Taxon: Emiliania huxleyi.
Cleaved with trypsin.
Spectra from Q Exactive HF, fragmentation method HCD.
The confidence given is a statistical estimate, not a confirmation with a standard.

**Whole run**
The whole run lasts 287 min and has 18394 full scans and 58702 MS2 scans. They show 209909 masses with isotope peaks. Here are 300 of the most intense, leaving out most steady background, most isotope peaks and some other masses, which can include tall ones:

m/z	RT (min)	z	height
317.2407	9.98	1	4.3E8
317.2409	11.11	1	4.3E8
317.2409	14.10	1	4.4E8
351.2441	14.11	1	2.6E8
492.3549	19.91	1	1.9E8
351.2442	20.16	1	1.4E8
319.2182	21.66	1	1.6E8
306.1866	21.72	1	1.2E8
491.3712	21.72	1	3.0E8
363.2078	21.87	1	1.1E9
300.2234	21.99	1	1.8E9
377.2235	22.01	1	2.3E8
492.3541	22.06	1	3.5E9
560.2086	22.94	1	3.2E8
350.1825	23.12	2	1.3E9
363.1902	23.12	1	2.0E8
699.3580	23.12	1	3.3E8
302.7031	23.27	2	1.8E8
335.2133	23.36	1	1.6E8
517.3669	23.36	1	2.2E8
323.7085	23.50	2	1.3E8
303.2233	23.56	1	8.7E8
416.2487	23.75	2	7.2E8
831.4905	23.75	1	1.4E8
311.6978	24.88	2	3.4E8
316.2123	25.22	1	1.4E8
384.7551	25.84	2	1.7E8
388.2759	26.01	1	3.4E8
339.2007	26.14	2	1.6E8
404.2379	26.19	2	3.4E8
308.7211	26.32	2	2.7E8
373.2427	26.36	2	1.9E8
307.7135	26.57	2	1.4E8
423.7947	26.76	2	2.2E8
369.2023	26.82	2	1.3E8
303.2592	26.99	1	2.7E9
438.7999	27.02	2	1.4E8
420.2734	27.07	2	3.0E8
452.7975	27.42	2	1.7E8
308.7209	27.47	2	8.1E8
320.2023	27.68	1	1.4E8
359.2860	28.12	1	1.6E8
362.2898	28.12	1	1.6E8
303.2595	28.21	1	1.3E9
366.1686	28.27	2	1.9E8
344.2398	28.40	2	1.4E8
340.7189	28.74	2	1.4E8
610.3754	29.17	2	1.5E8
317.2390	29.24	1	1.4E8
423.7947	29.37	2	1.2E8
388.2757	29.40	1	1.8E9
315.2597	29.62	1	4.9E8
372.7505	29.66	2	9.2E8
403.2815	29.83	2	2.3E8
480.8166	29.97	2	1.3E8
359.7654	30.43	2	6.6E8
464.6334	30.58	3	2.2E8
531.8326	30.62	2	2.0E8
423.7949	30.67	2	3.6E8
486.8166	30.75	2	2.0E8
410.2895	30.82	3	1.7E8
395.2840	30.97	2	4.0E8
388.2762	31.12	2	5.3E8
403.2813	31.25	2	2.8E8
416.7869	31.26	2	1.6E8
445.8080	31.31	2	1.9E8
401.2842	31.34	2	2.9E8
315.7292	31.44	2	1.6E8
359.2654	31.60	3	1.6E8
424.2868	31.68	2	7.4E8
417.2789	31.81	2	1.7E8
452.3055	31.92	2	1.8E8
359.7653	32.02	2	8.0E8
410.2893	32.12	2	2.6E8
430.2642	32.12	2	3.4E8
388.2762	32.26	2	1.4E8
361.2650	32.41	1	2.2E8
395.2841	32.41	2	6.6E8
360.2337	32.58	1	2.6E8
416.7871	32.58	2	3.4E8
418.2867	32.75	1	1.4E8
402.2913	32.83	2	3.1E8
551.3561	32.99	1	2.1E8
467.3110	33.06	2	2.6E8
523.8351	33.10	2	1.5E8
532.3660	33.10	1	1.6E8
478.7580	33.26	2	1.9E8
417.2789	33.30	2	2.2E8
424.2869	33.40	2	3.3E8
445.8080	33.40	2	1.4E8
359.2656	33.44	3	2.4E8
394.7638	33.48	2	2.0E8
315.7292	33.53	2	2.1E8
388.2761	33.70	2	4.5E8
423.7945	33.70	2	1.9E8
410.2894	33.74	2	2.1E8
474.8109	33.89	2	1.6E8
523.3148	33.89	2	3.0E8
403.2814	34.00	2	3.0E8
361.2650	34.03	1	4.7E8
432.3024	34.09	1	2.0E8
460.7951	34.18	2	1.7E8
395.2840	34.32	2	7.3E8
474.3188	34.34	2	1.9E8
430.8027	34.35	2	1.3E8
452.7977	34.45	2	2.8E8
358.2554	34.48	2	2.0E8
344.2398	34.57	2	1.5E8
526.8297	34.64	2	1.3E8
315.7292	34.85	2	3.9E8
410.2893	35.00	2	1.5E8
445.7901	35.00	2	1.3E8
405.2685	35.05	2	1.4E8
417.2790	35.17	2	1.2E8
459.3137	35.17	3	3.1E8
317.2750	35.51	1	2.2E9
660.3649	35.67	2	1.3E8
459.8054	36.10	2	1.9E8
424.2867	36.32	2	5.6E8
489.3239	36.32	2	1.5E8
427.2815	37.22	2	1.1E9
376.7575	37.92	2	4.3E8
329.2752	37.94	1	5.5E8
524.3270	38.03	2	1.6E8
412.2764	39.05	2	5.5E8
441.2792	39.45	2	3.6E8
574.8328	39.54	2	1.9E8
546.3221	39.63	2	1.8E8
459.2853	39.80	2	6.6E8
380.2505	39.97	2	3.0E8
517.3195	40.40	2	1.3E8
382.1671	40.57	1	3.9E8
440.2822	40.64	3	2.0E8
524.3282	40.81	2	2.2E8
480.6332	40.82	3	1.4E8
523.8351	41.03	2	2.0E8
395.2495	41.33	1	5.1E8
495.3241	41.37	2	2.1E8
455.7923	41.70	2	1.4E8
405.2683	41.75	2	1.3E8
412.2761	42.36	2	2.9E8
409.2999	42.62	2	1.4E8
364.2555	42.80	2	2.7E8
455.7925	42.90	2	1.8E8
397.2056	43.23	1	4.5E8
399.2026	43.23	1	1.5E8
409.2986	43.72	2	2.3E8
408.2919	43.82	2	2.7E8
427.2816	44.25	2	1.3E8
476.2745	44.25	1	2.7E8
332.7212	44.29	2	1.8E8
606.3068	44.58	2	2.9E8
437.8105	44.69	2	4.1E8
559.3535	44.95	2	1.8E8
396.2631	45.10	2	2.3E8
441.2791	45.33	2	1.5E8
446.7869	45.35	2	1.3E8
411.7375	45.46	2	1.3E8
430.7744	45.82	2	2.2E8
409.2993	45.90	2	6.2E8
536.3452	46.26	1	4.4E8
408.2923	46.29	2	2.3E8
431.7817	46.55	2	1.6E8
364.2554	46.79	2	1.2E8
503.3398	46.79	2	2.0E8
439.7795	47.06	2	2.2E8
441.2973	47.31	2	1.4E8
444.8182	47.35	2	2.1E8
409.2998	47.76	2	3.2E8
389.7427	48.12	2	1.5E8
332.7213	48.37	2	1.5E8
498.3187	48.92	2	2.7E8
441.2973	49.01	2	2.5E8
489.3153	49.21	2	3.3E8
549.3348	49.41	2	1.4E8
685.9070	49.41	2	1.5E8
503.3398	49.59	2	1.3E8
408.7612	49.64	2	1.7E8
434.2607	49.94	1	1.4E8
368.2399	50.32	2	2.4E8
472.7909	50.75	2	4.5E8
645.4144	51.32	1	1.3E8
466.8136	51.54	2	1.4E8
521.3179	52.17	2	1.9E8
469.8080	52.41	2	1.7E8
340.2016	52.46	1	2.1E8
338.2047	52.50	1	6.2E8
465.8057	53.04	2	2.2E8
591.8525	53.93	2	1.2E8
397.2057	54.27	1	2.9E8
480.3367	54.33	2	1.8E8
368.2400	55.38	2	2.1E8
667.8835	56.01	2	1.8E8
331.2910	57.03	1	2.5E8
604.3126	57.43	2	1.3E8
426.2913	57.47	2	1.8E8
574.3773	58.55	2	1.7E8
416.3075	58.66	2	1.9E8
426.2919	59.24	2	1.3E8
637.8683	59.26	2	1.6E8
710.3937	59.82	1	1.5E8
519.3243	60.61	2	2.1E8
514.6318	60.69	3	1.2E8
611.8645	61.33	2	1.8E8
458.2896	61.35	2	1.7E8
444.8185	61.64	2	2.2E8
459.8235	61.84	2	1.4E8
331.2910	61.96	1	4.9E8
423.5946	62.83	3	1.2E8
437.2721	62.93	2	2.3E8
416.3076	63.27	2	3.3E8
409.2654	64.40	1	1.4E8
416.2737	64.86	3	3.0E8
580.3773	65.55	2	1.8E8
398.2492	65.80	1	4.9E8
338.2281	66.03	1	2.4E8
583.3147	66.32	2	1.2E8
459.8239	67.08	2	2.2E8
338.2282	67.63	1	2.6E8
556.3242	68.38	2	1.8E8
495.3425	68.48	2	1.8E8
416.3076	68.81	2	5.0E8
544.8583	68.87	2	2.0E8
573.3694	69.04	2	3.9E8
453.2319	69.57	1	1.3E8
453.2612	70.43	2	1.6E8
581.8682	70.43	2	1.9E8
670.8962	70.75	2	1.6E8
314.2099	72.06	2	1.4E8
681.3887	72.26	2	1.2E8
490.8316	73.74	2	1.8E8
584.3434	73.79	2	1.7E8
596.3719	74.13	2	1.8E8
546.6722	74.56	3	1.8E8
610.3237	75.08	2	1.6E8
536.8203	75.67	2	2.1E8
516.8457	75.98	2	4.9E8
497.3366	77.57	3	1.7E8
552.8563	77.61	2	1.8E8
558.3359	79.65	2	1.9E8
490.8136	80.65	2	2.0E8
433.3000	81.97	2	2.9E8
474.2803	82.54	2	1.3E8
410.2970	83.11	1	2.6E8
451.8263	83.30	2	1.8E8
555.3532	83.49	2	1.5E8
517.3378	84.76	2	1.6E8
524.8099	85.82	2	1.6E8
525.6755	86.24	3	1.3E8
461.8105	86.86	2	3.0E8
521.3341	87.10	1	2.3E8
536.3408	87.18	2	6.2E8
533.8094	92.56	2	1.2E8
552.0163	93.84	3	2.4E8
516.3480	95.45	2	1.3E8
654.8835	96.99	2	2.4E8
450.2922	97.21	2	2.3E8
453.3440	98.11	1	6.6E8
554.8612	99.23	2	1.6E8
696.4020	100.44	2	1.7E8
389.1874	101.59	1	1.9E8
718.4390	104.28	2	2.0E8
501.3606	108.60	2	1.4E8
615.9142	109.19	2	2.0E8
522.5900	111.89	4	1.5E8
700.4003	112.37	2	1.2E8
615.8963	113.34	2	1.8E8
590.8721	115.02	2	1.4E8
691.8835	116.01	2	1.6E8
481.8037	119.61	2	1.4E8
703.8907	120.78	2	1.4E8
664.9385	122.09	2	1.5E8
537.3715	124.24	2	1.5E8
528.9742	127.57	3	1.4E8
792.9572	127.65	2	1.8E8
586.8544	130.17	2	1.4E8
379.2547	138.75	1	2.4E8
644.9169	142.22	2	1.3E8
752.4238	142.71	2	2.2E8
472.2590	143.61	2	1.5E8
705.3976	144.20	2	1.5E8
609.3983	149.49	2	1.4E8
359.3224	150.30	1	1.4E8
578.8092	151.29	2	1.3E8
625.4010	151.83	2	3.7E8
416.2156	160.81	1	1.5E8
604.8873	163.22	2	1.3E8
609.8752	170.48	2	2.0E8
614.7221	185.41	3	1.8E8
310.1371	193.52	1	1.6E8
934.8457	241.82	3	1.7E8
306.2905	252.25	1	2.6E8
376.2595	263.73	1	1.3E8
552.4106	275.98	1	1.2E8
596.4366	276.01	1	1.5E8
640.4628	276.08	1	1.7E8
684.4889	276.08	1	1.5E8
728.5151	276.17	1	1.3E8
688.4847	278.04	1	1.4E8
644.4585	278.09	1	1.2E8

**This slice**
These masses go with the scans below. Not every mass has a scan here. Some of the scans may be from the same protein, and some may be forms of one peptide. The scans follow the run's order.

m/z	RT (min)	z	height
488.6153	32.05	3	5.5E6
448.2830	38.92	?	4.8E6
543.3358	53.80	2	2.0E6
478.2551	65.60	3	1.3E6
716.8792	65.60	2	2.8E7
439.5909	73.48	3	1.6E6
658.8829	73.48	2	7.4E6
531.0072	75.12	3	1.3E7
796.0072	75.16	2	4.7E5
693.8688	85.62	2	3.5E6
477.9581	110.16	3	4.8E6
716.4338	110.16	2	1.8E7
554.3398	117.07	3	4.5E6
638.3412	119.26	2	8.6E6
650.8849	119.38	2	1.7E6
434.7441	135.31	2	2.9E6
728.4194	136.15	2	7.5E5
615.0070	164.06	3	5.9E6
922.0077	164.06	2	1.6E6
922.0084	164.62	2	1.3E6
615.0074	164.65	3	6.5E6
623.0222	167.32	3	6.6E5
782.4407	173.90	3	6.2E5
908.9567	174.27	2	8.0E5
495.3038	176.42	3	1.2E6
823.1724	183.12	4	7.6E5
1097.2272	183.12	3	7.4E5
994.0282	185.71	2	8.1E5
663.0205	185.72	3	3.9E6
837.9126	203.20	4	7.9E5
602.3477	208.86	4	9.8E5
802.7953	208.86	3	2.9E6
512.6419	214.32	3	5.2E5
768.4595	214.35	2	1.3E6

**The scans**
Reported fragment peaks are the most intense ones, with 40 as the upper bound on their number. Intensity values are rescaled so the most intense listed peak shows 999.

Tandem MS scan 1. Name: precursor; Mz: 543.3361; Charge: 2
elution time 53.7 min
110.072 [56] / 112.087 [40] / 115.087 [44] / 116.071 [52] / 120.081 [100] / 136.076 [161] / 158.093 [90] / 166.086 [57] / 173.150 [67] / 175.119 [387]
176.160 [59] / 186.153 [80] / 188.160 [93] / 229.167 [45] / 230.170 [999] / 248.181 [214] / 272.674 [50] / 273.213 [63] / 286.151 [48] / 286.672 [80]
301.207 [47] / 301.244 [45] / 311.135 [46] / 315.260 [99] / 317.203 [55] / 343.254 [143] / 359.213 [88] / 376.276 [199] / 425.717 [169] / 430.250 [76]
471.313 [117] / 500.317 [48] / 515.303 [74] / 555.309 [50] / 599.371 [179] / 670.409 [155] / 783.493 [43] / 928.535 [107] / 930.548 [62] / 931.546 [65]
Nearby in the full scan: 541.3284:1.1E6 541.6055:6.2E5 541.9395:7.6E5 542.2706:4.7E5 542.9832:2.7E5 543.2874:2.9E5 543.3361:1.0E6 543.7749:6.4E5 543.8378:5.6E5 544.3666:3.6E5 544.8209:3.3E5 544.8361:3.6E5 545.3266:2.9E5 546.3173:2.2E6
Proposed peptides:
1. [TMT6plex]-LQQALQR (0.99)
Ions assigned:
- imm R-NH3, 112.087
- y1-NH3, 158.093
- y1, 175.119
- cleaved tag, 230.170
- y2-NH3, 286.151
- a1, 315.260
- b1, 343.254
- b2, 471.313
- b3, 599.371
- b4, 670.409
- b5, 783.493

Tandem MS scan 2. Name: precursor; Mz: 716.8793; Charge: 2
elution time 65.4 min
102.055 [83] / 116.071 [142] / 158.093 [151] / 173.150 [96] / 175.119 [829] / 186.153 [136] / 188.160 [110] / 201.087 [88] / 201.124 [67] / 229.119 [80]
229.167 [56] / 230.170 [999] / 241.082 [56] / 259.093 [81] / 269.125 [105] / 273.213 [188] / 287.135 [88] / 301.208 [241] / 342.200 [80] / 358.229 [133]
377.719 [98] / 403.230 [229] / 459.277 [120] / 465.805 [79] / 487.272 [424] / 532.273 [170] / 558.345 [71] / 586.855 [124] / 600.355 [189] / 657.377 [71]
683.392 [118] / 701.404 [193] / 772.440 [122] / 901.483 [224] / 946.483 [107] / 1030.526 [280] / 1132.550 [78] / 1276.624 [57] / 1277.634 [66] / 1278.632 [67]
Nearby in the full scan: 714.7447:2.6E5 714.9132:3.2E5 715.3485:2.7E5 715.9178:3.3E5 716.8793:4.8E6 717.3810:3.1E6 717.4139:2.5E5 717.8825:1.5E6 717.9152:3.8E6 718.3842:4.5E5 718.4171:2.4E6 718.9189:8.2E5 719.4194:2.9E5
Proposed peptides:
1. [TMT6plex]-AGELTAEEVER (0.99)
Ions assigned:
- imm E, 102.055
- y1-NH3, 158.093
- y1, 175.119
- internal-AE, 201.087
- internal-EV-CO, 201.124
- internal-EV, 229.119
- cleaved tag, 230.170
- internal-EE-H2O, 241.082
- internal-EE, 259.093
- a1, 273.213
- y2-NH3, 287.135
- b1, 301.208
- b2, 358.229
- y3, 403.230
- a3, 459.277
- b3, 487.272
- y4, 532.273
- b4, 600.355
- b5-H2O, 683.392
- b5, 701.404
- b6, 772.440
- b7, 901.483
- y8, 946.483
- b8, 1030.526
- y10, 1132.550

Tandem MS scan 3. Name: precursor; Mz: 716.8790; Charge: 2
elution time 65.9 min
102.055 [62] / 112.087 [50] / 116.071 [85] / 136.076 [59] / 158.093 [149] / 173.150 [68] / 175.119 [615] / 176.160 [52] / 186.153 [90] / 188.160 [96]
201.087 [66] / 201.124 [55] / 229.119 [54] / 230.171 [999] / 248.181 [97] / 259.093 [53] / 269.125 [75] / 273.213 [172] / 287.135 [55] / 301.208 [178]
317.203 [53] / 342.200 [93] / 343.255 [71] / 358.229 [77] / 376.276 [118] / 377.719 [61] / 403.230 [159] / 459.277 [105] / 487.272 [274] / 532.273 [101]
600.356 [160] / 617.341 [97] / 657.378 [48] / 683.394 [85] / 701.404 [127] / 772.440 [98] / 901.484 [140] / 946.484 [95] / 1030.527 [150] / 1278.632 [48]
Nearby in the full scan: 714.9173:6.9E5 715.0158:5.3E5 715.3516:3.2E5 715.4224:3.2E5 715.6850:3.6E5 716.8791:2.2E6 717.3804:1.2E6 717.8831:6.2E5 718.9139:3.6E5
The same precursor as scan 2. Recurring here: that scan's b5, b6, b7, b8, y1, y3, y4 and y8.
Proposed peptides:
1. [TMT6plex]-AGELTAEEVER (0.99)
Ions assigned:
- imm E, 102.055
- imm R-NH3, 112.087
- y1-NH3, 158.093
- y1, 175.119
- internal-AE, 201.087
- internal-EV-CO, 201.124
- internal-EV, 229.119
- cleaved tag, 230.171
- internal-EE, 259.093
- a1, 273.213
- y2-NH3, 287.135
- b1, 301.208
- b2, 358.229
- y3, 403.230
- a3, 459.277
- b3, 487.272
- y4, 532.273
- b4, 600.356
- b5-H2O, 683.394
- b5, 701.404
- b6, 772.440
- b7, 901.484
- y8, 946.484
- b8, 1030.527

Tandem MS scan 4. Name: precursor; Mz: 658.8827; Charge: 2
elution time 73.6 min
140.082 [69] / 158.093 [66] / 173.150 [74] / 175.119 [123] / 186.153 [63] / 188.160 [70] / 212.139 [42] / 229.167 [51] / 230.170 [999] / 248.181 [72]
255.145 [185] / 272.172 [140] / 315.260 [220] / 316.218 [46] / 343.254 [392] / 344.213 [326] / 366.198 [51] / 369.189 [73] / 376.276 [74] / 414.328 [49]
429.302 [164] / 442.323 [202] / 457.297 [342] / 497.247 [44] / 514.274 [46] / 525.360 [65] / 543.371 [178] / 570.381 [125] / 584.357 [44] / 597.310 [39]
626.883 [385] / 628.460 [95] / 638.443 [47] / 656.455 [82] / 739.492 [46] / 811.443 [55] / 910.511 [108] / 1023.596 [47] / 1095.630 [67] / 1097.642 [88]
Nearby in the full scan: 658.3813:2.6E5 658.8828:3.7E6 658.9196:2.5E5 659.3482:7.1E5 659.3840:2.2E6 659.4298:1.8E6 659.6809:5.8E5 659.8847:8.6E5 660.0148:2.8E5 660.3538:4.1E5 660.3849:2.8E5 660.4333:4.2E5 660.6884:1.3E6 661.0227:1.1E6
Proposed peptides:
1. [TMT6plex]-LVTIM[Oxidation]QNPR (0.99)
Ions assigned:
- y1-NH3, 158.093
- y1, 175.119
- cleaved tag, 230.170
- y2-NH3, 255.145
- y2, 272.172
- a1, 315.260
- b1, 343.254
- y3-NH3, 369.189
- a2, 414.328
- b2, 442.323
- y4-NH3, 497.247
- y4, 514.274
- b3-H2O, 525.360
- b3, 543.371
- y5-CH4SO, 597.310
- prec-CH4SO^2+, 626.883
- a4, 628.460
- b4-H2O, 638.443
- b4, 656.455
- b5-CH4SO, 739.492
- y7-CH4SO, 811.443
- y8-CH4SO, 910.511

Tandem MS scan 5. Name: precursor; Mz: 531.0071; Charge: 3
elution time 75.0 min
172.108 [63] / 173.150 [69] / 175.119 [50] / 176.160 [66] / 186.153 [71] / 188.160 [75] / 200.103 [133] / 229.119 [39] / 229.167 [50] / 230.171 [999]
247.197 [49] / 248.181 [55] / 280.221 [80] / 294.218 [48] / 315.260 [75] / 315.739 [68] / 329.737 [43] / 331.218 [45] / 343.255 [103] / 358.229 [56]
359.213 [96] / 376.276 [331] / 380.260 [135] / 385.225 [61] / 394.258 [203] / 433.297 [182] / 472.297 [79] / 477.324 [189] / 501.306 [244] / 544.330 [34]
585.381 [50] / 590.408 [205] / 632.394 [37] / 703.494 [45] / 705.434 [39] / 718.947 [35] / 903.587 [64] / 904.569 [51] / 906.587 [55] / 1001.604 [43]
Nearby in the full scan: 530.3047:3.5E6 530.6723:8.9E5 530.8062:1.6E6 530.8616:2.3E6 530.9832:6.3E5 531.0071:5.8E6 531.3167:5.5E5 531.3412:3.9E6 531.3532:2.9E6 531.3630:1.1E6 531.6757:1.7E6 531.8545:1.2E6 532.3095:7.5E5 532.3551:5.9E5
Proposed peptides:
1. [TMT6plex]-K[TMT6plex]AEVDLTK[TMT6plex] (0.99)
Ions assigned:
- cleaved tag, 230.171
- b1^2+, 294.218
- b2^2+, 329.737
- y1, 376.276
- b3^2+, 394.258
- y2, 477.324
- b5^2+, 501.306
- y3, 590.408
- y4, 705.434
- b5, 1001.604

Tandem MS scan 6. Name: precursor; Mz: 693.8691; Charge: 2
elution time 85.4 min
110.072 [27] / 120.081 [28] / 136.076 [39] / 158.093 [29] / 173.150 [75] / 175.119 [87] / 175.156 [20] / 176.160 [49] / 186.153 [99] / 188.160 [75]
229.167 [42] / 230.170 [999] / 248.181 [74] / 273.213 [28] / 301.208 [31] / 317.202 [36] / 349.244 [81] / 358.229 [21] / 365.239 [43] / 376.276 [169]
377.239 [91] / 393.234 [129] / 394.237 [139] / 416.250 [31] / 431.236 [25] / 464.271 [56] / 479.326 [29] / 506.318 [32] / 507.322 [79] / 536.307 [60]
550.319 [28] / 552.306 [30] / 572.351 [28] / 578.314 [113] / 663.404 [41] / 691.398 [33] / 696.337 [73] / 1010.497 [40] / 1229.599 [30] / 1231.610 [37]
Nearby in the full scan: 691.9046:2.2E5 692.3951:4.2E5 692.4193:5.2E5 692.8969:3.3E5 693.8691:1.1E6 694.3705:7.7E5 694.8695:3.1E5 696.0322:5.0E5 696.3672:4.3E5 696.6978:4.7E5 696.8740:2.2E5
Proposed peptides:
1. [TMT6plex]-FSNIC[Carbamidomethyl]C[Carbamidomethyl]K[TMT6plex] (0.99)
Ions assigned:
- imm F, 120.081
- cleaved tag, 230.170
- a1, 349.244
- y1, 376.276
- b1, 377.239
- b2, 464.271
- y2, 536.307
- a3, 550.319
- b3, 578.314
- a4, 663.404
- b4, 691.398
- y3, 696.337
- y6, 1010.497

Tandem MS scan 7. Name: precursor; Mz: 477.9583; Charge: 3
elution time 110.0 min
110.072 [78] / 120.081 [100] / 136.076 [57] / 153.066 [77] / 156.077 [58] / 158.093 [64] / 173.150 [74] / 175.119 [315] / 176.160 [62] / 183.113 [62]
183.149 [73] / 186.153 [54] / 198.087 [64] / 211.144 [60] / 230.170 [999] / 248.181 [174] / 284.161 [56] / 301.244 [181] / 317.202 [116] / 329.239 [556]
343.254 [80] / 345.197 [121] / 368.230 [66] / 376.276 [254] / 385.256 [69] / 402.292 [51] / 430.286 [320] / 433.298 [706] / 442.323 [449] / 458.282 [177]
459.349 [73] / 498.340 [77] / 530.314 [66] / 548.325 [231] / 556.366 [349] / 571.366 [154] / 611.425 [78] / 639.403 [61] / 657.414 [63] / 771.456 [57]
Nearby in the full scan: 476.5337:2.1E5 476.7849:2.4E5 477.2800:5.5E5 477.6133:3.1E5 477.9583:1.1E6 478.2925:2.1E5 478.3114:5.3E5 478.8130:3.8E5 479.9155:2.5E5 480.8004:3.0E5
Proposed peptides:
1. [TMT6plex]-VLNTNLDGK[TMT6plex] (0.99)
Ions assigned:
- cleaved tag, 230.170
- a1, 301.244
- b1, 329.239
- y1, 376.276
- y2, 433.298
- b2, 442.323
- y3-H2O, 530.314
- y3, 548.325
- b3, 556.366
- b4-H2O, 639.403
- b4, 657.414
- b5, 771.456

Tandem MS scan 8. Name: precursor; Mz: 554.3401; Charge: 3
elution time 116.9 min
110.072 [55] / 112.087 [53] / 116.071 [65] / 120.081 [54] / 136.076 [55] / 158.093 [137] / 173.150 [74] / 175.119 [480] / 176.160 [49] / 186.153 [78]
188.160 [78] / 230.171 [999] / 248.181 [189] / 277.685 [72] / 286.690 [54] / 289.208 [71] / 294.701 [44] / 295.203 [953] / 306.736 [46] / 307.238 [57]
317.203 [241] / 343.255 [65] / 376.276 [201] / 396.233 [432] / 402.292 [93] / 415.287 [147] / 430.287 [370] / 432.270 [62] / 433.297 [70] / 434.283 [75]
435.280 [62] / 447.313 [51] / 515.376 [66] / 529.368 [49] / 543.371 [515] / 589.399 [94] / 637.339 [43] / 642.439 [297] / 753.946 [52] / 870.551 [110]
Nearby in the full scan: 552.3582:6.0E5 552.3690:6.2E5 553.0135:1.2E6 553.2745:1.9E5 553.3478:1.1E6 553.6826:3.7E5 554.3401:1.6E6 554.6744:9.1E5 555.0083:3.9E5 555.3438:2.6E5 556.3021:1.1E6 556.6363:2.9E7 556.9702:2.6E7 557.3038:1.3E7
Proposed peptides:
1. [TMT6plex]-SLLVLDSDGK[TMT6plex]R (0.99)
Ions assigned:
- imm R-NH3, 112.087
- y1-NH3, 158.093
- y1, 175.119
- cleaved tag, 230.171
- y3-NH3^2+, 286.690
- a1, 289.208
- y3^2+, 295.203
- b1, 317.203
- y5^2+, 396.233
- a2, 402.292
- internal-GK[TMT6plex], 415.287
- b2, 430.287
- a3, 515.376
- b3, 543.371
- y3, 589.399
- b4, 642.439
- b6, 870.551

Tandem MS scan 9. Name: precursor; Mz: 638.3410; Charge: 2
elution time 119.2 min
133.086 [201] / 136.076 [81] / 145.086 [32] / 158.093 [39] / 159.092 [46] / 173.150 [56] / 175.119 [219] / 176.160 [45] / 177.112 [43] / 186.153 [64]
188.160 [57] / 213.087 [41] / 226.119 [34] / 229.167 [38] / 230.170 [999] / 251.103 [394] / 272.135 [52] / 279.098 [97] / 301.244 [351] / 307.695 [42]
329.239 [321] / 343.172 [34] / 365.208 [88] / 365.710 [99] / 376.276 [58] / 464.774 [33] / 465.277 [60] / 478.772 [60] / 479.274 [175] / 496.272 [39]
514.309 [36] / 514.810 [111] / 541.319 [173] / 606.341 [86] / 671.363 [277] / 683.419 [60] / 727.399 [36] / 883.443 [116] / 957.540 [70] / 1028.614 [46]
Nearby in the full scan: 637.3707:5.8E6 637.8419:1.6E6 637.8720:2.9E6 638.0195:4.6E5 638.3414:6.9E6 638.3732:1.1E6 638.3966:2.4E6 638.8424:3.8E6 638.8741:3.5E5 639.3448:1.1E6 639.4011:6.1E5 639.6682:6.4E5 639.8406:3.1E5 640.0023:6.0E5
Proposed peptides:
1. [TMT6plex]-VPDWM[Oxidation]LNR (0.98)
Ions assigned:
- y1-NH3, 158.093
- imm W, 159.092
- y1, 175.119
- cleaved tag, 230.170
- y2-NH3, 272.135
- a1, 301.244
- b1, 329.239
- b3, 541.319
- prec-CH4SO^2+, 606.341
- y5-CH4SO, 671.363
- b4, 727.399
- y7-CH4SO, 883.443

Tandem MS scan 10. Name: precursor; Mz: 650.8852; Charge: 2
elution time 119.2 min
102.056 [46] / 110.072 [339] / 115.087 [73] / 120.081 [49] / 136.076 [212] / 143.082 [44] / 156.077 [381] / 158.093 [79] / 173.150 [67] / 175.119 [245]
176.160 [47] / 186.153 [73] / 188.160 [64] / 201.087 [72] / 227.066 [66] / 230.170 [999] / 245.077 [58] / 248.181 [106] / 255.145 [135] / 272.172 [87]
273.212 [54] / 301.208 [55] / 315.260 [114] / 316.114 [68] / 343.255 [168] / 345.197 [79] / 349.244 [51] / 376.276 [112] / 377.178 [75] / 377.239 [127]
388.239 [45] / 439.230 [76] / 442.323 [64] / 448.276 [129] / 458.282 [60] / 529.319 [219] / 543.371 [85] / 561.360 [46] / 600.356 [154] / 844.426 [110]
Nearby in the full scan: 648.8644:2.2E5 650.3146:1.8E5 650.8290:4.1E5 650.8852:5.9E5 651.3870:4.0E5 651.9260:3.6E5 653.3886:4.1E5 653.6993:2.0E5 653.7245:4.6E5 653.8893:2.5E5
Compared with scan 4, the neutral mass is about 15.99 Da lighter. The peaks in common include scan 4's b1, b2, b3, y1 and y2.
Proposed peptides:
1. [TMT6plex]-LVTIMQNPR (0.65)
Ions assigned:
- y1-NH3, 158.093
- y1, 175.119
- cleaved tag, 230.170
- y2-NH3, 255.145
- y2, 272.172
- a1, 315.260
- b1, 343.255
- b2, 442.323
- b3, 543.371
Apparently also in the isolation window: [TMT6plex]-DLAAEDAAAAETVDSDR, charge 3, m/z 650.32; its peaks: y3 377.178, b2 458.282, b3 529.319, b4 600.356, b6 844.426

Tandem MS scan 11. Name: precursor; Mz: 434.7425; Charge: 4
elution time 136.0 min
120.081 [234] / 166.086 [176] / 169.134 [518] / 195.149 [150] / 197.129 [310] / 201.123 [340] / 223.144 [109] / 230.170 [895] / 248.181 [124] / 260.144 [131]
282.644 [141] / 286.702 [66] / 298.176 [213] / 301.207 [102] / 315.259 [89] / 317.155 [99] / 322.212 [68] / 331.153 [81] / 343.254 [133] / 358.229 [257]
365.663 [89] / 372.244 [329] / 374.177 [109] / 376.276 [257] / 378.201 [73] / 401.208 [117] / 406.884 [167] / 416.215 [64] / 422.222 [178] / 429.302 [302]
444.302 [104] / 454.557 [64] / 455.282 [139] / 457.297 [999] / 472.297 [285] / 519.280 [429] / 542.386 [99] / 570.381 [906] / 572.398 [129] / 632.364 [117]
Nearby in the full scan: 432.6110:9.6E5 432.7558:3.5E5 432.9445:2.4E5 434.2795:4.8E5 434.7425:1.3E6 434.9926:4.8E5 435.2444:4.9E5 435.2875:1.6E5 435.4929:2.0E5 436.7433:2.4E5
Proposed peptides: not identified

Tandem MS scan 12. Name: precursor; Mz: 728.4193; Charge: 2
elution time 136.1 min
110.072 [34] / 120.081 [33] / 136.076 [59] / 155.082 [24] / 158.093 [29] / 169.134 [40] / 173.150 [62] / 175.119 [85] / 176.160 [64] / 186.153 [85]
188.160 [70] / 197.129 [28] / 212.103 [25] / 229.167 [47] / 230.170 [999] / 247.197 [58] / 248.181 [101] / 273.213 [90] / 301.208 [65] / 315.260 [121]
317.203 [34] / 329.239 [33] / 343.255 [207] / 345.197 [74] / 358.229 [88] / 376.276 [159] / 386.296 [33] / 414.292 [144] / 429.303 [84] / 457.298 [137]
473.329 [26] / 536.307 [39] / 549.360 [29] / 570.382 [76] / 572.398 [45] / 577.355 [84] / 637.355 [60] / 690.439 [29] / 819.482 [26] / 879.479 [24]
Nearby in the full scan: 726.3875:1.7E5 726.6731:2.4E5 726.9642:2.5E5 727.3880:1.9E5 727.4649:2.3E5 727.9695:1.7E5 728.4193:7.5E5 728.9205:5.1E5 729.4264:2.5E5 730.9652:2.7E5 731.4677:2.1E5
Proposed peptides:
1. [TMT6plex]-LAYLETC[Carbamidomethyl]K[TMT6plex] (0.99)
Ions assigned:
- imm Y, 136.076
- cleaved tag, 230.170
- a1, 315.260
- b1, 343.255
- y1, 376.276
- a2, 386.296
- b2, 414.292
- y2, 536.307
- a3, 549.360
- b3, 577.355
- y3, 637.355
- b4, 690.439
- b5, 819.482
- y5, 879.479

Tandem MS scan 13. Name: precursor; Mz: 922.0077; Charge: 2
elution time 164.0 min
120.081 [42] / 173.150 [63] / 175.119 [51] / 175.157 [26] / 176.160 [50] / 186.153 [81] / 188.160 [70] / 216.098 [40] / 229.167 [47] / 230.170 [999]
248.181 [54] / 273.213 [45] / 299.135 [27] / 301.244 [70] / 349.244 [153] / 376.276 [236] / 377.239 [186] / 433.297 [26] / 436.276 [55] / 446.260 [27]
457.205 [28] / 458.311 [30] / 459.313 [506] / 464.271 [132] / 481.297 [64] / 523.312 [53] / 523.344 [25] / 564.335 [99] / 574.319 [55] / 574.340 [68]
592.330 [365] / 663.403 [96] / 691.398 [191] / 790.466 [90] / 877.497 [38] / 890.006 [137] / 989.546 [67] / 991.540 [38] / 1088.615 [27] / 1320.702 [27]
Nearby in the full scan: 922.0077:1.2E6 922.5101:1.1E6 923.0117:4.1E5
Proposed peptides:
1. [TMT6plex]-FSQVVSNTLDM[Oxidation]K[TMT6plex] (0.99)
Ions assigned:
- imm F, 120.081
- cleaved tag, 230.170
- a1, 349.244
- y1, 376.276
- b1, 377.239
- a2, 436.276
- b2-H2O, 446.260
- y2-CH4SO, 459.313
- b2, 464.271
- y2, 523.312
- a3, 564.335
- b3-H2O, 574.319
- y3-CH4SO, 574.340
- b3, 592.330
- a4, 663.403
- b4, 691.398
- b5, 790.466
- b6, 877.497
- prec-CH4SO^2+, 890.006
- y7-CH4SO, 989.546
- b7, 991.540
- y8-CH4SO, 1088.615
- b10, 1320.702

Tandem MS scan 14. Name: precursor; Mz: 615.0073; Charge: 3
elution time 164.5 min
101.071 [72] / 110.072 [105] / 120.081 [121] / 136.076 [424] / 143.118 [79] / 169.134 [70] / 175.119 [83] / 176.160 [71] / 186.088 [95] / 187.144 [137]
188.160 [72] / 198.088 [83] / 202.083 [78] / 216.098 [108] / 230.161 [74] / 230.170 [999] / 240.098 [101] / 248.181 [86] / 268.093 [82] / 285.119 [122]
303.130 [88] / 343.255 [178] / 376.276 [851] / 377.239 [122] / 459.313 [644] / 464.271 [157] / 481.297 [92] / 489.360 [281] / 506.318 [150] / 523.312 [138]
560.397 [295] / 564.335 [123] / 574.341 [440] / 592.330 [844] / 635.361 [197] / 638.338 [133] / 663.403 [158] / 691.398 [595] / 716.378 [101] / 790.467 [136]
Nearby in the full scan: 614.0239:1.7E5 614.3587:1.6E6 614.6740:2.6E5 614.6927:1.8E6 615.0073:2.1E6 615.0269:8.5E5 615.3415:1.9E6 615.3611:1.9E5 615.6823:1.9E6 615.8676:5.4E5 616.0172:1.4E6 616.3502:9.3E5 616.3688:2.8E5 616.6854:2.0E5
The same neutral mass as scan 13, at another charge and at about the same time. The peaks in common include that scan's b1, b2, b3, b4, b5, y1 and y2.
Proposed peptides:
1. [TMT6plex]-FSQVVSNTLDM[Oxidation]K[TMT6plex] (0.99)
Ions assigned:
- imm Q, 101.071
- imm F, 120.081
- cleaved tag, 230.170
- internal-SNT-H2O, 285.119
- internal-SNT, 303.130
- y1, 376.276
- b1, 377.239
- y2-CH4SO, 459.313
- b2, 464.271
- y2, 523.312
- a3, 564.335
- y3-CH4SO, 574.341
- b3, 592.330
- y3, 638.338
- a4, 663.403
- b4, 691.398
- b5, 790.467

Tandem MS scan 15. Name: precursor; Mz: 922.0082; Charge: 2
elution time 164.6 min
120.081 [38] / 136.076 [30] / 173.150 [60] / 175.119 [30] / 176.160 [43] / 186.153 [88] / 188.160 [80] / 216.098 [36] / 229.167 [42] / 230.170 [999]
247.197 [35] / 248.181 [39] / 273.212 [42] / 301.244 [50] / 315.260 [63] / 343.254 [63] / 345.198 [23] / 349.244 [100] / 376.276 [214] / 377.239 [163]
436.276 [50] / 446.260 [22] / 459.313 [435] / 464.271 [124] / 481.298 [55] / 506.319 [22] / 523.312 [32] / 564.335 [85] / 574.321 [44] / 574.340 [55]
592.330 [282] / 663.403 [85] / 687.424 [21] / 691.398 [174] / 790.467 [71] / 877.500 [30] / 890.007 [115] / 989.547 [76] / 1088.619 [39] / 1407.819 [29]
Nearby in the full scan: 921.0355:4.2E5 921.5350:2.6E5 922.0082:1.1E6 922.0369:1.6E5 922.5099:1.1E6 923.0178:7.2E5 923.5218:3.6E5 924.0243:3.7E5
Same precursor as scan 13. Shared peaks include that scan's b1, b2, b3, b4, b5, b6, y1 and y2.
Proposed peptides:
1. [TMT6plex]-FSQVVSNTLDM[Oxidation]K[TMT6plex] (0.99)
Ions assigned:
- imm F, 120.081
- cleaved tag, 230.170
- a1, 349.244
- y1, 376.276
- b1, 377.239
- a2, 436.276
- b2-H2O, 446.260
- y2-CH4SO, 459.313
- b2, 464.271
- y2, 523.312
- a3, 564.335
- b3-H2O, 574.321
- y3-CH4SO, 574.340
- b3, 592.330
- a4, 663.403
- y4-CH4SO, 687.424
- b4, 691.398
- b5, 790.467
- b6, 877.500
- prec-CH4SO^2+, 890.007
- y7-CH4SO, 989.547
- y8-CH4SO, 1088.619

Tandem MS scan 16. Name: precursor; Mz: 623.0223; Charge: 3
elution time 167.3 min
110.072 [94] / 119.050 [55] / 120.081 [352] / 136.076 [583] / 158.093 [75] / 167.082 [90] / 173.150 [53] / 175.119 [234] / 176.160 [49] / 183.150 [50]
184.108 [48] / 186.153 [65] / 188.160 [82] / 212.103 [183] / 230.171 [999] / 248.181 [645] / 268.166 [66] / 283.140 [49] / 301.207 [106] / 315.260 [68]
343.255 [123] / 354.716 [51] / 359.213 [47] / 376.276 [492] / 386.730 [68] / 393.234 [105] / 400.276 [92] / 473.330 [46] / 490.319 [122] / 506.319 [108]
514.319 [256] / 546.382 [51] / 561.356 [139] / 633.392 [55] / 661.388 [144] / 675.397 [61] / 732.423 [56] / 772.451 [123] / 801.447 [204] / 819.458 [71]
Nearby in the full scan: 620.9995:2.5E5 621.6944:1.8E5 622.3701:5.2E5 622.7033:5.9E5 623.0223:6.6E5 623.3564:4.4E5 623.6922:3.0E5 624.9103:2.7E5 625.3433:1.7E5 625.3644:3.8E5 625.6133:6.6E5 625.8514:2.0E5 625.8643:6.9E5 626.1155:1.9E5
Proposed peptides:
1. [TMT6plex]-AVNFASLYPNANK[TMT6plex] (0.99)
Ions assigned:
- imm F, 120.081
- imm Y, 136.076
- internal-PN-CO, 184.108
- internal-PN, 212.103
- cleaved tag, 230.171
- internal-PNA, 283.140
- b1, 301.207
- y1, 376.276
- y5^2+, 386.730
- b2, 400.276
- y2, 490.319
- b3, 514.319
- y3, 561.356
- a4, 633.392
- b4, 661.388
- y4, 675.397
- b5, 732.423
- y5, 772.451
- b6-H2O, 801.447
- b6, 819.458

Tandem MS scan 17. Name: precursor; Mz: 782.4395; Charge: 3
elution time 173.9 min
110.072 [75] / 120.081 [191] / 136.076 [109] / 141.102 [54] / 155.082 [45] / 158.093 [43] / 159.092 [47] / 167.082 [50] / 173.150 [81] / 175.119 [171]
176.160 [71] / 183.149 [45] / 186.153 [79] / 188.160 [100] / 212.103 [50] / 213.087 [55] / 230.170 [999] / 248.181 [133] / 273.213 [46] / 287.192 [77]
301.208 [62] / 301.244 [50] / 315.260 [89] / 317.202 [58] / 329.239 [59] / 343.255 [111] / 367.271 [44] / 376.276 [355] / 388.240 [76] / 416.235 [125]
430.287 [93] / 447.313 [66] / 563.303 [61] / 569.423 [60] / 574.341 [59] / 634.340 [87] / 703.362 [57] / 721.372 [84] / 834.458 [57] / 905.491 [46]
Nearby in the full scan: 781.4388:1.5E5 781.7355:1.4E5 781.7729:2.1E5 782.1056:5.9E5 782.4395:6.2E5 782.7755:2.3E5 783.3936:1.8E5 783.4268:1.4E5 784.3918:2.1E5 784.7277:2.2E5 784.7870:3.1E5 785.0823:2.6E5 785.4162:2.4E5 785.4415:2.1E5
Proposed peptides:
1. [TMT6plex]-GEFASLAEETAFEK[TMT6plex]K[TMT6plex] picked at isotope +1 (0.99)
Ions assigned:
- imm F, 120.081
- cleaved tag, 230.170
- b1, 287.192
- y2^2+, 367.271
- y1, 376.276
- a2, 388.240
- b2, 416.235
- b3, 563.303
- b4, 634.340
- b5-H2O, 703.362
- b5, 721.372
- b6, 834.458
- b7, 905.491

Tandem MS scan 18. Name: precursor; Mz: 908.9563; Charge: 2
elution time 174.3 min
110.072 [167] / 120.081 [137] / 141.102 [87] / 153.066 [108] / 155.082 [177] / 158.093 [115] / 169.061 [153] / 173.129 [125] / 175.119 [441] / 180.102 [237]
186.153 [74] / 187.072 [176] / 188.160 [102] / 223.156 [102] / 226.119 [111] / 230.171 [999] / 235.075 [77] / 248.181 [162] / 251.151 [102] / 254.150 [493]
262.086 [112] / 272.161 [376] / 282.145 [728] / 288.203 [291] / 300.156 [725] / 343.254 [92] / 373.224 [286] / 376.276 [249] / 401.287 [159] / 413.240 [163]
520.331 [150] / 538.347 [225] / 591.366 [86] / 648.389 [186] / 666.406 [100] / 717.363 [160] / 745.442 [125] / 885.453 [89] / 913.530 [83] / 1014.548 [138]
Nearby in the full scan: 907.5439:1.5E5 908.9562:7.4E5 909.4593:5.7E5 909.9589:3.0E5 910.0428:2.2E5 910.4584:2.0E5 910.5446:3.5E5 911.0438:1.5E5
Proposed peptides:
1. [Acetyl]-GSLIM[Oxidation]NESNFQHILR (0.99)
Ions assigned:
- imm H, 110.072
- imm F, 120.081
- y1-NH3, 158.093
- b2-H2O, 169.061
- y1, 175.119
- b2, 187.072
- internal-HI-CO, 223.156
- internal-HI, 251.151
- internal-M[Oxidation]N, 262.086
- a3, 272.161
- b3-H2O, 282.145
- y2, 288.203
- b3, 300.156
- y3, 401.287
- b4, 413.240
- y4, 538.347
- y5, 666.406
- y8, 1014.548

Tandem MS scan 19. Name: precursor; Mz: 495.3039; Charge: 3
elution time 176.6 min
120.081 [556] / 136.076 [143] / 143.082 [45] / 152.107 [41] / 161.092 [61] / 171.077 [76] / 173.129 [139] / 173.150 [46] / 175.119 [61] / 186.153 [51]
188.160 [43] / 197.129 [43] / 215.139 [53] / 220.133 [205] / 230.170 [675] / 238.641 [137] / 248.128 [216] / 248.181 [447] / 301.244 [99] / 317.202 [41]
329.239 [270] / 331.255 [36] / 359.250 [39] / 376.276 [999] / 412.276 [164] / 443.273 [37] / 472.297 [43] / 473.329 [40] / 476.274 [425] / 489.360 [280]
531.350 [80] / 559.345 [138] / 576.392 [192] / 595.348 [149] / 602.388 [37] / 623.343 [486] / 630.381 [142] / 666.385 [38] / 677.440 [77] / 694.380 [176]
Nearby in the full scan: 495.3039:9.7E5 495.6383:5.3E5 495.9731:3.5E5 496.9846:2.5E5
Proposed peptides:
1. [TMT6plex]-VM[Oxidation]FALTSIK[TMT6plex] (0.99)
Ions assigned:
- imm F, 120.081
- internal-LT-H2O, 197.129
- internal-LT, 215.139
- cleaved tag, 230.170
- a1, 301.244
- b1, 329.239
- y1-NH3, 359.250
- y1, 376.276
- b2-CH4SO, 412.276
- b2, 476.274
- y2, 489.360
- b3-CH4SO, 559.345
- y3, 576.392
- a3, 595.348
- b3, 623.343
- b4-CH4SO, 630.381
- a4, 666.385
- y4, 677.440
- b4, 694.380

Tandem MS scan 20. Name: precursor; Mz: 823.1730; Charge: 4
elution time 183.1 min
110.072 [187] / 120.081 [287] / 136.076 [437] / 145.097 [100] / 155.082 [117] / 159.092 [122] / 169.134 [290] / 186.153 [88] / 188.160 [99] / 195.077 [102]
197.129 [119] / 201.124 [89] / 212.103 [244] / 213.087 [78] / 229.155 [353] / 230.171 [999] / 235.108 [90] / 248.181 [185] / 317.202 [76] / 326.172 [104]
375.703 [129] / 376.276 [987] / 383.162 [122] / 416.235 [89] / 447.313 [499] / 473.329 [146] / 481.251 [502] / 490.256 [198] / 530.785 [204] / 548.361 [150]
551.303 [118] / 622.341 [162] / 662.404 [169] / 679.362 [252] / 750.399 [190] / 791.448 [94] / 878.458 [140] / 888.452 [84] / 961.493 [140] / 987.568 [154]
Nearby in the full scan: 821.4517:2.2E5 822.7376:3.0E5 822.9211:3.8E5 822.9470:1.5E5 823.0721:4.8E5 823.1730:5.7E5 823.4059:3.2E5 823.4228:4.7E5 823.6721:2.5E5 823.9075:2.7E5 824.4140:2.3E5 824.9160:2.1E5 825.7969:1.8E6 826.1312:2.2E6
Proposed peptides:
1. [TMT6plex]-YSAAGAQTVADFATAGAAGGGYNPVENTAK[TMT6plex] picked at isotope +1 (0.90)
Ions assigned:
- imm F, 120.081
- imm Y, 136.076
- internal-PV-CO, 169.134
- internal-PV, 197.129
- internal-TV, 201.124
- internal-NP, 212.103
- cleaved tag, 230.171
- internal-PVE, 326.172
- y1, 376.276
- y2, 447.313
- y3, 548.361
- b3, 551.303
- b4, 622.341
- y4, 662.404
- b5, 679.362
- b6, 750.399
- y5, 791.448
- b7, 878.458
- b8-H2O, 961.493
- y7, 987.568

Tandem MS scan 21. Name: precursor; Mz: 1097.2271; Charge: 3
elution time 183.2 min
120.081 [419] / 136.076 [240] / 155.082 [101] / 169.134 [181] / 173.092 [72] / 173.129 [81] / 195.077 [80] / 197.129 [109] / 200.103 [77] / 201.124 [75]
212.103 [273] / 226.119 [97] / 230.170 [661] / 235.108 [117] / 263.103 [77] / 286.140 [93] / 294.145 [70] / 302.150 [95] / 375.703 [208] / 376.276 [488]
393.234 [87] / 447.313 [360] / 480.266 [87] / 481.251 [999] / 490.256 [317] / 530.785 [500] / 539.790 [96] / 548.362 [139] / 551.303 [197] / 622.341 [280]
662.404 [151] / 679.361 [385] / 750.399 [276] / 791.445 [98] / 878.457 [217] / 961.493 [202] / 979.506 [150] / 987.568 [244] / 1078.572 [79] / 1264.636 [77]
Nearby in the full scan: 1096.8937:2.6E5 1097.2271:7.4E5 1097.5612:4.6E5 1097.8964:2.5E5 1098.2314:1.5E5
Proposed peptides:
1. [TMT6plex]-YSAAGAQTVADFATAGAAGGGYNPVENTAK[TMT6plex] picked at isotope +1 (0.99)
Ions assigned:
- imm F, 120.081
- imm Y, 136.076
- internal-AT-H2O, 155.082
- internal-PV-CO, 169.134
- internal-AT, 173.092
- internal-TV-CO, 173.129
- internal-PV, 197.129
- internal-AQ, 200.103
- internal-TV, 201.124
- internal-NP, 212.103
- cleaved tag, 230.170
- internal-DF-CO, 235.108
- internal-DF, 263.103
- internal-VAD, 286.140
- y1, 376.276
- b1, 393.234
- y2, 447.313
- b2, 480.266
- y3, 548.362
- b3, 551.303
- b4, 622.341
- y4, 662.404
- b5, 679.361
- b6, 750.399
- y5, 791.445
- b7, 878.457
- b8-H2O, 961.493
- b8, 979.506
- y7, 987.568
- b9, 1078.572
- b11, 1264.636

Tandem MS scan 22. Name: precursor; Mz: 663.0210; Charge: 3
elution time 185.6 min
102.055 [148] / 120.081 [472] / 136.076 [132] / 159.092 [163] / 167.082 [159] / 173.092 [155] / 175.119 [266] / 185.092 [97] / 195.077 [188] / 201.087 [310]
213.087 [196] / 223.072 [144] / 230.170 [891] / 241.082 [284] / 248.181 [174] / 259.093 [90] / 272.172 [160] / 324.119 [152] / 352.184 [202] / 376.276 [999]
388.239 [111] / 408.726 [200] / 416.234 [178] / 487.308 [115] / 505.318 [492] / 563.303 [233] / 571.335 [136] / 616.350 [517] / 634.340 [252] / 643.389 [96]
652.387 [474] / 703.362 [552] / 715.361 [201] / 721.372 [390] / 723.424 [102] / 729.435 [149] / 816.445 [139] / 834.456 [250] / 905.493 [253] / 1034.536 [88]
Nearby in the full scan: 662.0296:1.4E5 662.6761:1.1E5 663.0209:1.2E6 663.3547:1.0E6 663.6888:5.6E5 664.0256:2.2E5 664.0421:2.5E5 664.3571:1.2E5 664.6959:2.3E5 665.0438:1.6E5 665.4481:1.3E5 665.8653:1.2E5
Proposed peptides:
1. [TMT6plex]-GEFASLAEETAFEK[TMT6plex] (0.99)
Ions assigned:
- imm E, 102.055
- imm F, 120.081
- internal-TA, 173.092
- internal-AE, 201.087
- cleaved tag, 230.170
- internal-EE-H2O, 241.082
- internal-EE, 259.093
- y1, 376.276
- a2, 388.239
- b2, 416.234
- y2-H2O, 487.308
- y2, 505.318
- b3, 563.303
- b4, 634.340
- y3, 652.387
- b5-H2O, 703.362
- b5, 721.372
- y4, 723.424
- b6-H2O, 816.445
- b6, 834.456
- b7, 905.493
- b8, 1034.536

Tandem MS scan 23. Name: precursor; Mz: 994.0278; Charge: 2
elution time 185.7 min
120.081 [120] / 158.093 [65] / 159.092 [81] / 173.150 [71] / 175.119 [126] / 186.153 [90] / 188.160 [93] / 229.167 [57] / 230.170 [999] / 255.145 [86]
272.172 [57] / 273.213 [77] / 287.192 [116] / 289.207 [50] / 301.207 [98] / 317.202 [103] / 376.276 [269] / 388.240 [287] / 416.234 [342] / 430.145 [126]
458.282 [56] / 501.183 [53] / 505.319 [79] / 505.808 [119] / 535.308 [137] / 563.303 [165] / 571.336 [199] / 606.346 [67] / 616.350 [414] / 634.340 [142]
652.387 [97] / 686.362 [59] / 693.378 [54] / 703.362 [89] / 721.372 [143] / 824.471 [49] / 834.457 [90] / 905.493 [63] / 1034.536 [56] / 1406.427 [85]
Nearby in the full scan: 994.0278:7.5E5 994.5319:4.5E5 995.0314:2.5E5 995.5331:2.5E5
The same neutral mass as scan 22, in a different charge state and at about the same time. The peaks in common include that scan's b4, b5, b6, b7, b8, y1, y2 and y3.
Proposed peptides:
1. [TMT6plex]-GEFASLAEETAFEK[TMT6plex] (0.99)
Ions assigned:
- imm F, 120.081
- cleaved tag, 230.170
- b1, 287.192
- y1, 376.276
- a2, 388.240
- b2, 416.234
- y2, 505.319
- a3, 535.308
- b3, 563.303
- a4, 606.346
- b4, 634.340
- y3, 652.387
- a5, 693.378
- b5-H2O, 703.362
- b5, 721.372
- y5, 824.471
- b6, 834.457
- b7, 905.493
- b8, 1034.536

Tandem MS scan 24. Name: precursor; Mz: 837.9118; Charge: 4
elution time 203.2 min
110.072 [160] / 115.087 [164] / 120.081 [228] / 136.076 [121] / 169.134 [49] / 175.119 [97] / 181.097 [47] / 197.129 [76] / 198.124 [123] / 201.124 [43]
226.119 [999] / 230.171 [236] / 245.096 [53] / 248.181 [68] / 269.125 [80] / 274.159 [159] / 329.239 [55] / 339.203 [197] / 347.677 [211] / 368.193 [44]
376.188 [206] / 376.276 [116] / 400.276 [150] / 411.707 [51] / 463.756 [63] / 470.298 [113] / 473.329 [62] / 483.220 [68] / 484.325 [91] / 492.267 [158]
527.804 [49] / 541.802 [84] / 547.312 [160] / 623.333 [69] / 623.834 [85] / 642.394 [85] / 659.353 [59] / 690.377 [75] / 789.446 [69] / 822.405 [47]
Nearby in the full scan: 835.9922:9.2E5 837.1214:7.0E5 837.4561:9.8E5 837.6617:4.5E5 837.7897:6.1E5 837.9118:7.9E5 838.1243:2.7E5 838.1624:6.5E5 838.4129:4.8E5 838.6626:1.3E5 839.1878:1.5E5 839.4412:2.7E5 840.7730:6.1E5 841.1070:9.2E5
Proposed peptides: no reliable match

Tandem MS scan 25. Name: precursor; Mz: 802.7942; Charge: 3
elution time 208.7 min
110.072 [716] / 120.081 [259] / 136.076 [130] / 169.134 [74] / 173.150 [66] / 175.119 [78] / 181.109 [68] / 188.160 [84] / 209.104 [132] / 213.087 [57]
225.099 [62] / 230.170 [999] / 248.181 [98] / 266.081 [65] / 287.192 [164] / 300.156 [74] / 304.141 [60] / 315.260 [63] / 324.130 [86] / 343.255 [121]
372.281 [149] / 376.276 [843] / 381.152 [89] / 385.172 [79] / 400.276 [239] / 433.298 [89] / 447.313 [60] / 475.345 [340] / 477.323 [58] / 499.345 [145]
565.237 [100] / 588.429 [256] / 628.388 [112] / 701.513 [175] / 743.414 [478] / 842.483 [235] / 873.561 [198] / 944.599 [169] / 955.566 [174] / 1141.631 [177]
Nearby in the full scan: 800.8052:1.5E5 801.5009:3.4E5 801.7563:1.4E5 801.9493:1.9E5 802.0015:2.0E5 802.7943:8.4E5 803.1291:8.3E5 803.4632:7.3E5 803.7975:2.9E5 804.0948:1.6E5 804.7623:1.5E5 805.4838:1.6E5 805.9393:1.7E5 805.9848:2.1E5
Proposed peptides:
1. [TMT6plex]-GIVEDVLADPSHAGDILVK[TMT6plex] (0.99)
Ions assigned:
- imm H, 110.072
- internal-HA-CO, 181.109
- internal-HA, 209.104
- internal-DP, 213.087
- internal-SH, 225.099
- cleaved tag, 230.170
- b1, 287.192
- internal-LAD, 300.156
- a2, 372.281
- y1, 376.276
- internal-HAGD, 381.152
- b2, 400.276
- y2, 475.345
- b3, 499.345
- internal-PSHAGD, 565.237
- y3, 588.429
- b4, 628.388
- y4, 701.513
- b5, 743.414
- b6, 842.483
- y6, 873.561
- y7, 944.599
- b7, 955.566
- b9, 1141.631

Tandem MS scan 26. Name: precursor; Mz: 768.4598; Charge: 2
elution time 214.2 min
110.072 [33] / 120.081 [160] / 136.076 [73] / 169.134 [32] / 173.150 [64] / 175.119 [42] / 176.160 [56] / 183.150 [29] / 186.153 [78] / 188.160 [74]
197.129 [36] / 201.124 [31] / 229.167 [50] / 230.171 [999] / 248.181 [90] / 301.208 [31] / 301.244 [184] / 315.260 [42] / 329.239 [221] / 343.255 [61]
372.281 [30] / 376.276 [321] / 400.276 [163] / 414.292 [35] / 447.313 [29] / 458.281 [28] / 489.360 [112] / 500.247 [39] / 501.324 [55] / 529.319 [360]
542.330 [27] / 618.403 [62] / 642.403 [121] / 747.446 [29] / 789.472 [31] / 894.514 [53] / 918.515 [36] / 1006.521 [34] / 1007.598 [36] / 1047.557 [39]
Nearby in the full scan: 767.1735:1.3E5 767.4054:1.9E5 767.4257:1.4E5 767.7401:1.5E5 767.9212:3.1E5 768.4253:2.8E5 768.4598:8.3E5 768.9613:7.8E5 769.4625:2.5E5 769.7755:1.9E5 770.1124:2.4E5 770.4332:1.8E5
Proposed peptides:
1. [TMT6plex]-VAELFEELK[TMT6plex] (0.99)
Ions assigned:
- imm F, 120.081
- cleaved tag, 230.171
- a1, 301.244
- b1, 329.239
- a2, 372.281
- y1, 376.276
- b2, 400.276
- y2, 489.360
- a3, 501.324
- b3, 529.319
- y3, 618.403
- b4, 642.403
- y4, 747.446
- b5, 789.472
- y5, 894.514
- b6, 918.515
- y6, 1007.598
- b7, 1047.557

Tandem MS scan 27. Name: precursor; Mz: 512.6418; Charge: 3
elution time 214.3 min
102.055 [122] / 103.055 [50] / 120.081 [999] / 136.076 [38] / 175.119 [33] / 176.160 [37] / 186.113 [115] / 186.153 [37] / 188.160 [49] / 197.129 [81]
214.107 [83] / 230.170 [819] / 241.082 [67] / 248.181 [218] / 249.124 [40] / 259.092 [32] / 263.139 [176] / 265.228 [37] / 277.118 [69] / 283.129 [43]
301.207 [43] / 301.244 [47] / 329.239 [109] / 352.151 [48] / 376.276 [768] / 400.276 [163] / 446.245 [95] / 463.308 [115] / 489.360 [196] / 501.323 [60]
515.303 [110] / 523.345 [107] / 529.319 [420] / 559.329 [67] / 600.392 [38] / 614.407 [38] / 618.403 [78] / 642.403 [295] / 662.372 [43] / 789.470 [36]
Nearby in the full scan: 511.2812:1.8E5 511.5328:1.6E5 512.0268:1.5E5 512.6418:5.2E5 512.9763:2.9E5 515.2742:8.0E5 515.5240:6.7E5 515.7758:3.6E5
Same neutral mass as scan 26, at another charge and at about the same time. The peaks in common include scan 26's b1, b2, b3, b4, b5, y1, y2 and y3.
Proposed peptides:
1. [TMT6plex]-VAELFEELK[TMT6plex] (0.99)
Ions assigned:
- imm E, 102.055
- imm F, 120.081
- cleaved tag, 230.170
- internal-EE-H2O, 241.082
- internal-FE-CO, 249.124
- internal-EE, 259.092
- internal-FE, 277.118
- a1, 301.244
- b1, 329.239
- y1, 376.276
- b2, 400.276
- y2, 489.360
- a3, 501.323
- b3, 529.319
- y3-H2O, 600.392
- a4, 614.407
- y3, 618.403
- b4, 642.403
- b5, 789.470

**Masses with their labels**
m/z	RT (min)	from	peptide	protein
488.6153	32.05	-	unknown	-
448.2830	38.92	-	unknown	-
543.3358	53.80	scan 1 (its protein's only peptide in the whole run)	[TMT6plex]-LQQALQR	Protein kinase domain-containing protein (A0A7S3SSK1) (rests on one peptide)
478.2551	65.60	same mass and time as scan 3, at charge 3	[TMT6plex]-AGELTAEEVER	40S ribosomal protein S18 (R1CYX9)
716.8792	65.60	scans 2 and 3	[TMT6plex]-AGELTAEEVER	40S ribosomal protein S18 (R1CYX9)
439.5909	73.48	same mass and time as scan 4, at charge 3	[TMT6plex]-LVTIM[Oxidation]QNPR	40S ribosomal protein S18 (R1CYX9)
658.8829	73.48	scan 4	[TMT6plex]-LVTIM[Oxidation]QNPR	40S ribosomal protein S18 (R1CYX9)
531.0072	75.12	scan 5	[TMT6plex]-K[TMT6plex]AEVDLTK[TMT6plex]	40S ribosomal protein S18 (R1CYX9)
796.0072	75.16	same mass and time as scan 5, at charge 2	[TMT6plex]-K[TMT6plex]AEVDLTK[TMT6plex]	40S ribosomal protein S18 (R1CYX9)
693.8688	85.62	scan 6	[TMT6plex]-FSNIC[Carbamidomethyl]C[Carbamidomethyl]K[TMT6plex]	40S ribosomal protein S18 (R1CYX9)
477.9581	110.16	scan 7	[TMT6plex]-VLNTNLDGK[TMT6plex]	40S ribosomal protein S18 (R1CYX9)
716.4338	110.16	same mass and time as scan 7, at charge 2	[TMT6plex]-VLNTNLDGK[TMT6plex]	40S ribosomal protein S18 (R1CYX9)
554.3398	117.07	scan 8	[TMT6plex]-SLLVLDSDGK[TMT6plex]R	COPZ1-1
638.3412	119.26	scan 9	[TMT6plex]-VPDWM[Oxidation]LNR	40S ribosomal protein S18 (R1CYX9)
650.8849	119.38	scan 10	[TMT6plex]-LVTIMQNPR (uncertain)	40S ribosomal protein S18 (R1CYX9), if the peptide is right
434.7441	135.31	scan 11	unknown	-
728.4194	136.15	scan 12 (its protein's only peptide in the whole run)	[TMT6plex]-LAYLETC[Carbamidomethyl]K[TMT6plex]	Aminoglycoside phosphotransferase domain-containing protein (R1DQN0) (rests on one peptide)
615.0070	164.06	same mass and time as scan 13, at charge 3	[TMT6plex]-FSQVVSNTLDM[Oxidation]K[TMT6plex]	40S ribosomal protein S18 (R1CYX9)
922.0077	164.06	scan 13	[TMT6plex]-FSQVVSNTLDM[Oxidation]K[TMT6plex]	40S ribosomal protein S18 (R1CYX9)
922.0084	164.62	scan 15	[TMT6plex]-FSQVVSNTLDM[Oxidation]K[TMT6plex]	40S ribosomal protein S18 (R1CYX9)
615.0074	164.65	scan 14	[TMT6plex]-FSQVVSNTLDM[Oxidation]K[TMT6plex]	40S ribosomal protein S18 (R1CYX9)
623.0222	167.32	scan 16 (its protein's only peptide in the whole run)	[TMT6plex]-AVNFASLYPNANK[TMT6plex]	Mitogen-activated protein kinase (A0A7S3SQH8) (rests on one peptide)
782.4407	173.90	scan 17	[TMT6plex]-GEFASLAEETAFEK[TMT6plex]K[TMT6plex] picked at isotope +1	COPZ1-1
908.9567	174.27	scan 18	[Acetyl]-GSLIM[Oxidation]NESNFQHILR	40S ribosomal protein S18 (R1CYX9)
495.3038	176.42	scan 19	[TMT6plex]-VM[Oxidation]FALTSIK[TMT6plex]	40S ribosomal protein S18 (R1CYX9)
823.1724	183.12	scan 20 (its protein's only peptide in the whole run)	[TMT6plex]-YSAAGAQTVADFATAGAAGGGYNPVENTAK[TMT6plex] picked at isotope +1	Uncharacterized protein (R1G845) (rests on one peptide)
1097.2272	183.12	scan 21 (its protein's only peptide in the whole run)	[TMT6plex]-YSAAGAQTVADFATAGAAGGGYNPVENTAK[TMT6plex] picked at isotope +1	Uncharacterized protein (R1G845) (rests on one peptide)
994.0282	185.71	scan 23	[TMT6plex]-GEFASLAEETAFEK[TMT6plex]	COPZ1-1
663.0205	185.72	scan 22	[TMT6plex]-GEFASLAEETAFEK[TMT6plex]	COPZ1-1
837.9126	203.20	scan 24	unknown	-
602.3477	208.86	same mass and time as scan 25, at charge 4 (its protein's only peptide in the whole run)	[TMT6plex]-GIVEDVLADPSHAGDILVK[TMT6plex]	Uncharacterized protein (R1G845) (rests on one peptide)
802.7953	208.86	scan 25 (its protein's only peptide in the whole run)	[TMT6plex]-GIVEDVLADPSHAGDILVK[TMT6plex]	Uncharacterized protein (R1G845) (rests on one peptide)
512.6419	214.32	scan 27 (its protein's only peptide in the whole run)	[TMT6plex]-VAELFEELK[TMT6plex]	Uncharacterized protein (A0A6S9V5L9) (rests on one peptide)
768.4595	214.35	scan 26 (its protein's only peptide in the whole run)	[TMT6plex]-VAELFEELK[TMT6plex]	Uncharacterized protein (A0A6S9V5L9) (rests on one peptide)

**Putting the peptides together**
- Scans 2, 3, 4, 5, 6, 7, 9, 13, 14, 15, 18 and 19: 9 peptides of 40S ribosomal protein S18 (EMIHUDRAFT_438587, R1CYX9). These scans cover residues 2-25, 28-36, 42-56, 58-77, 81-88 and 97-108 of its 155 residues. Scan 10 may belong here too.
- Scans 8, 17, 22 and 23: 3 peptides of Coatomer subunit zeta (COPZ1-1, R1DJ05). These scans cover residues 11-21 and 29-43 of its 184 residues.
- Scans 20, 21 and 25: 2 peptides of Uncharacterized protein (EMIHUDRAFT_461051, R1G845). These scans cover residues 105-134 and 162-180 of its 283 residues.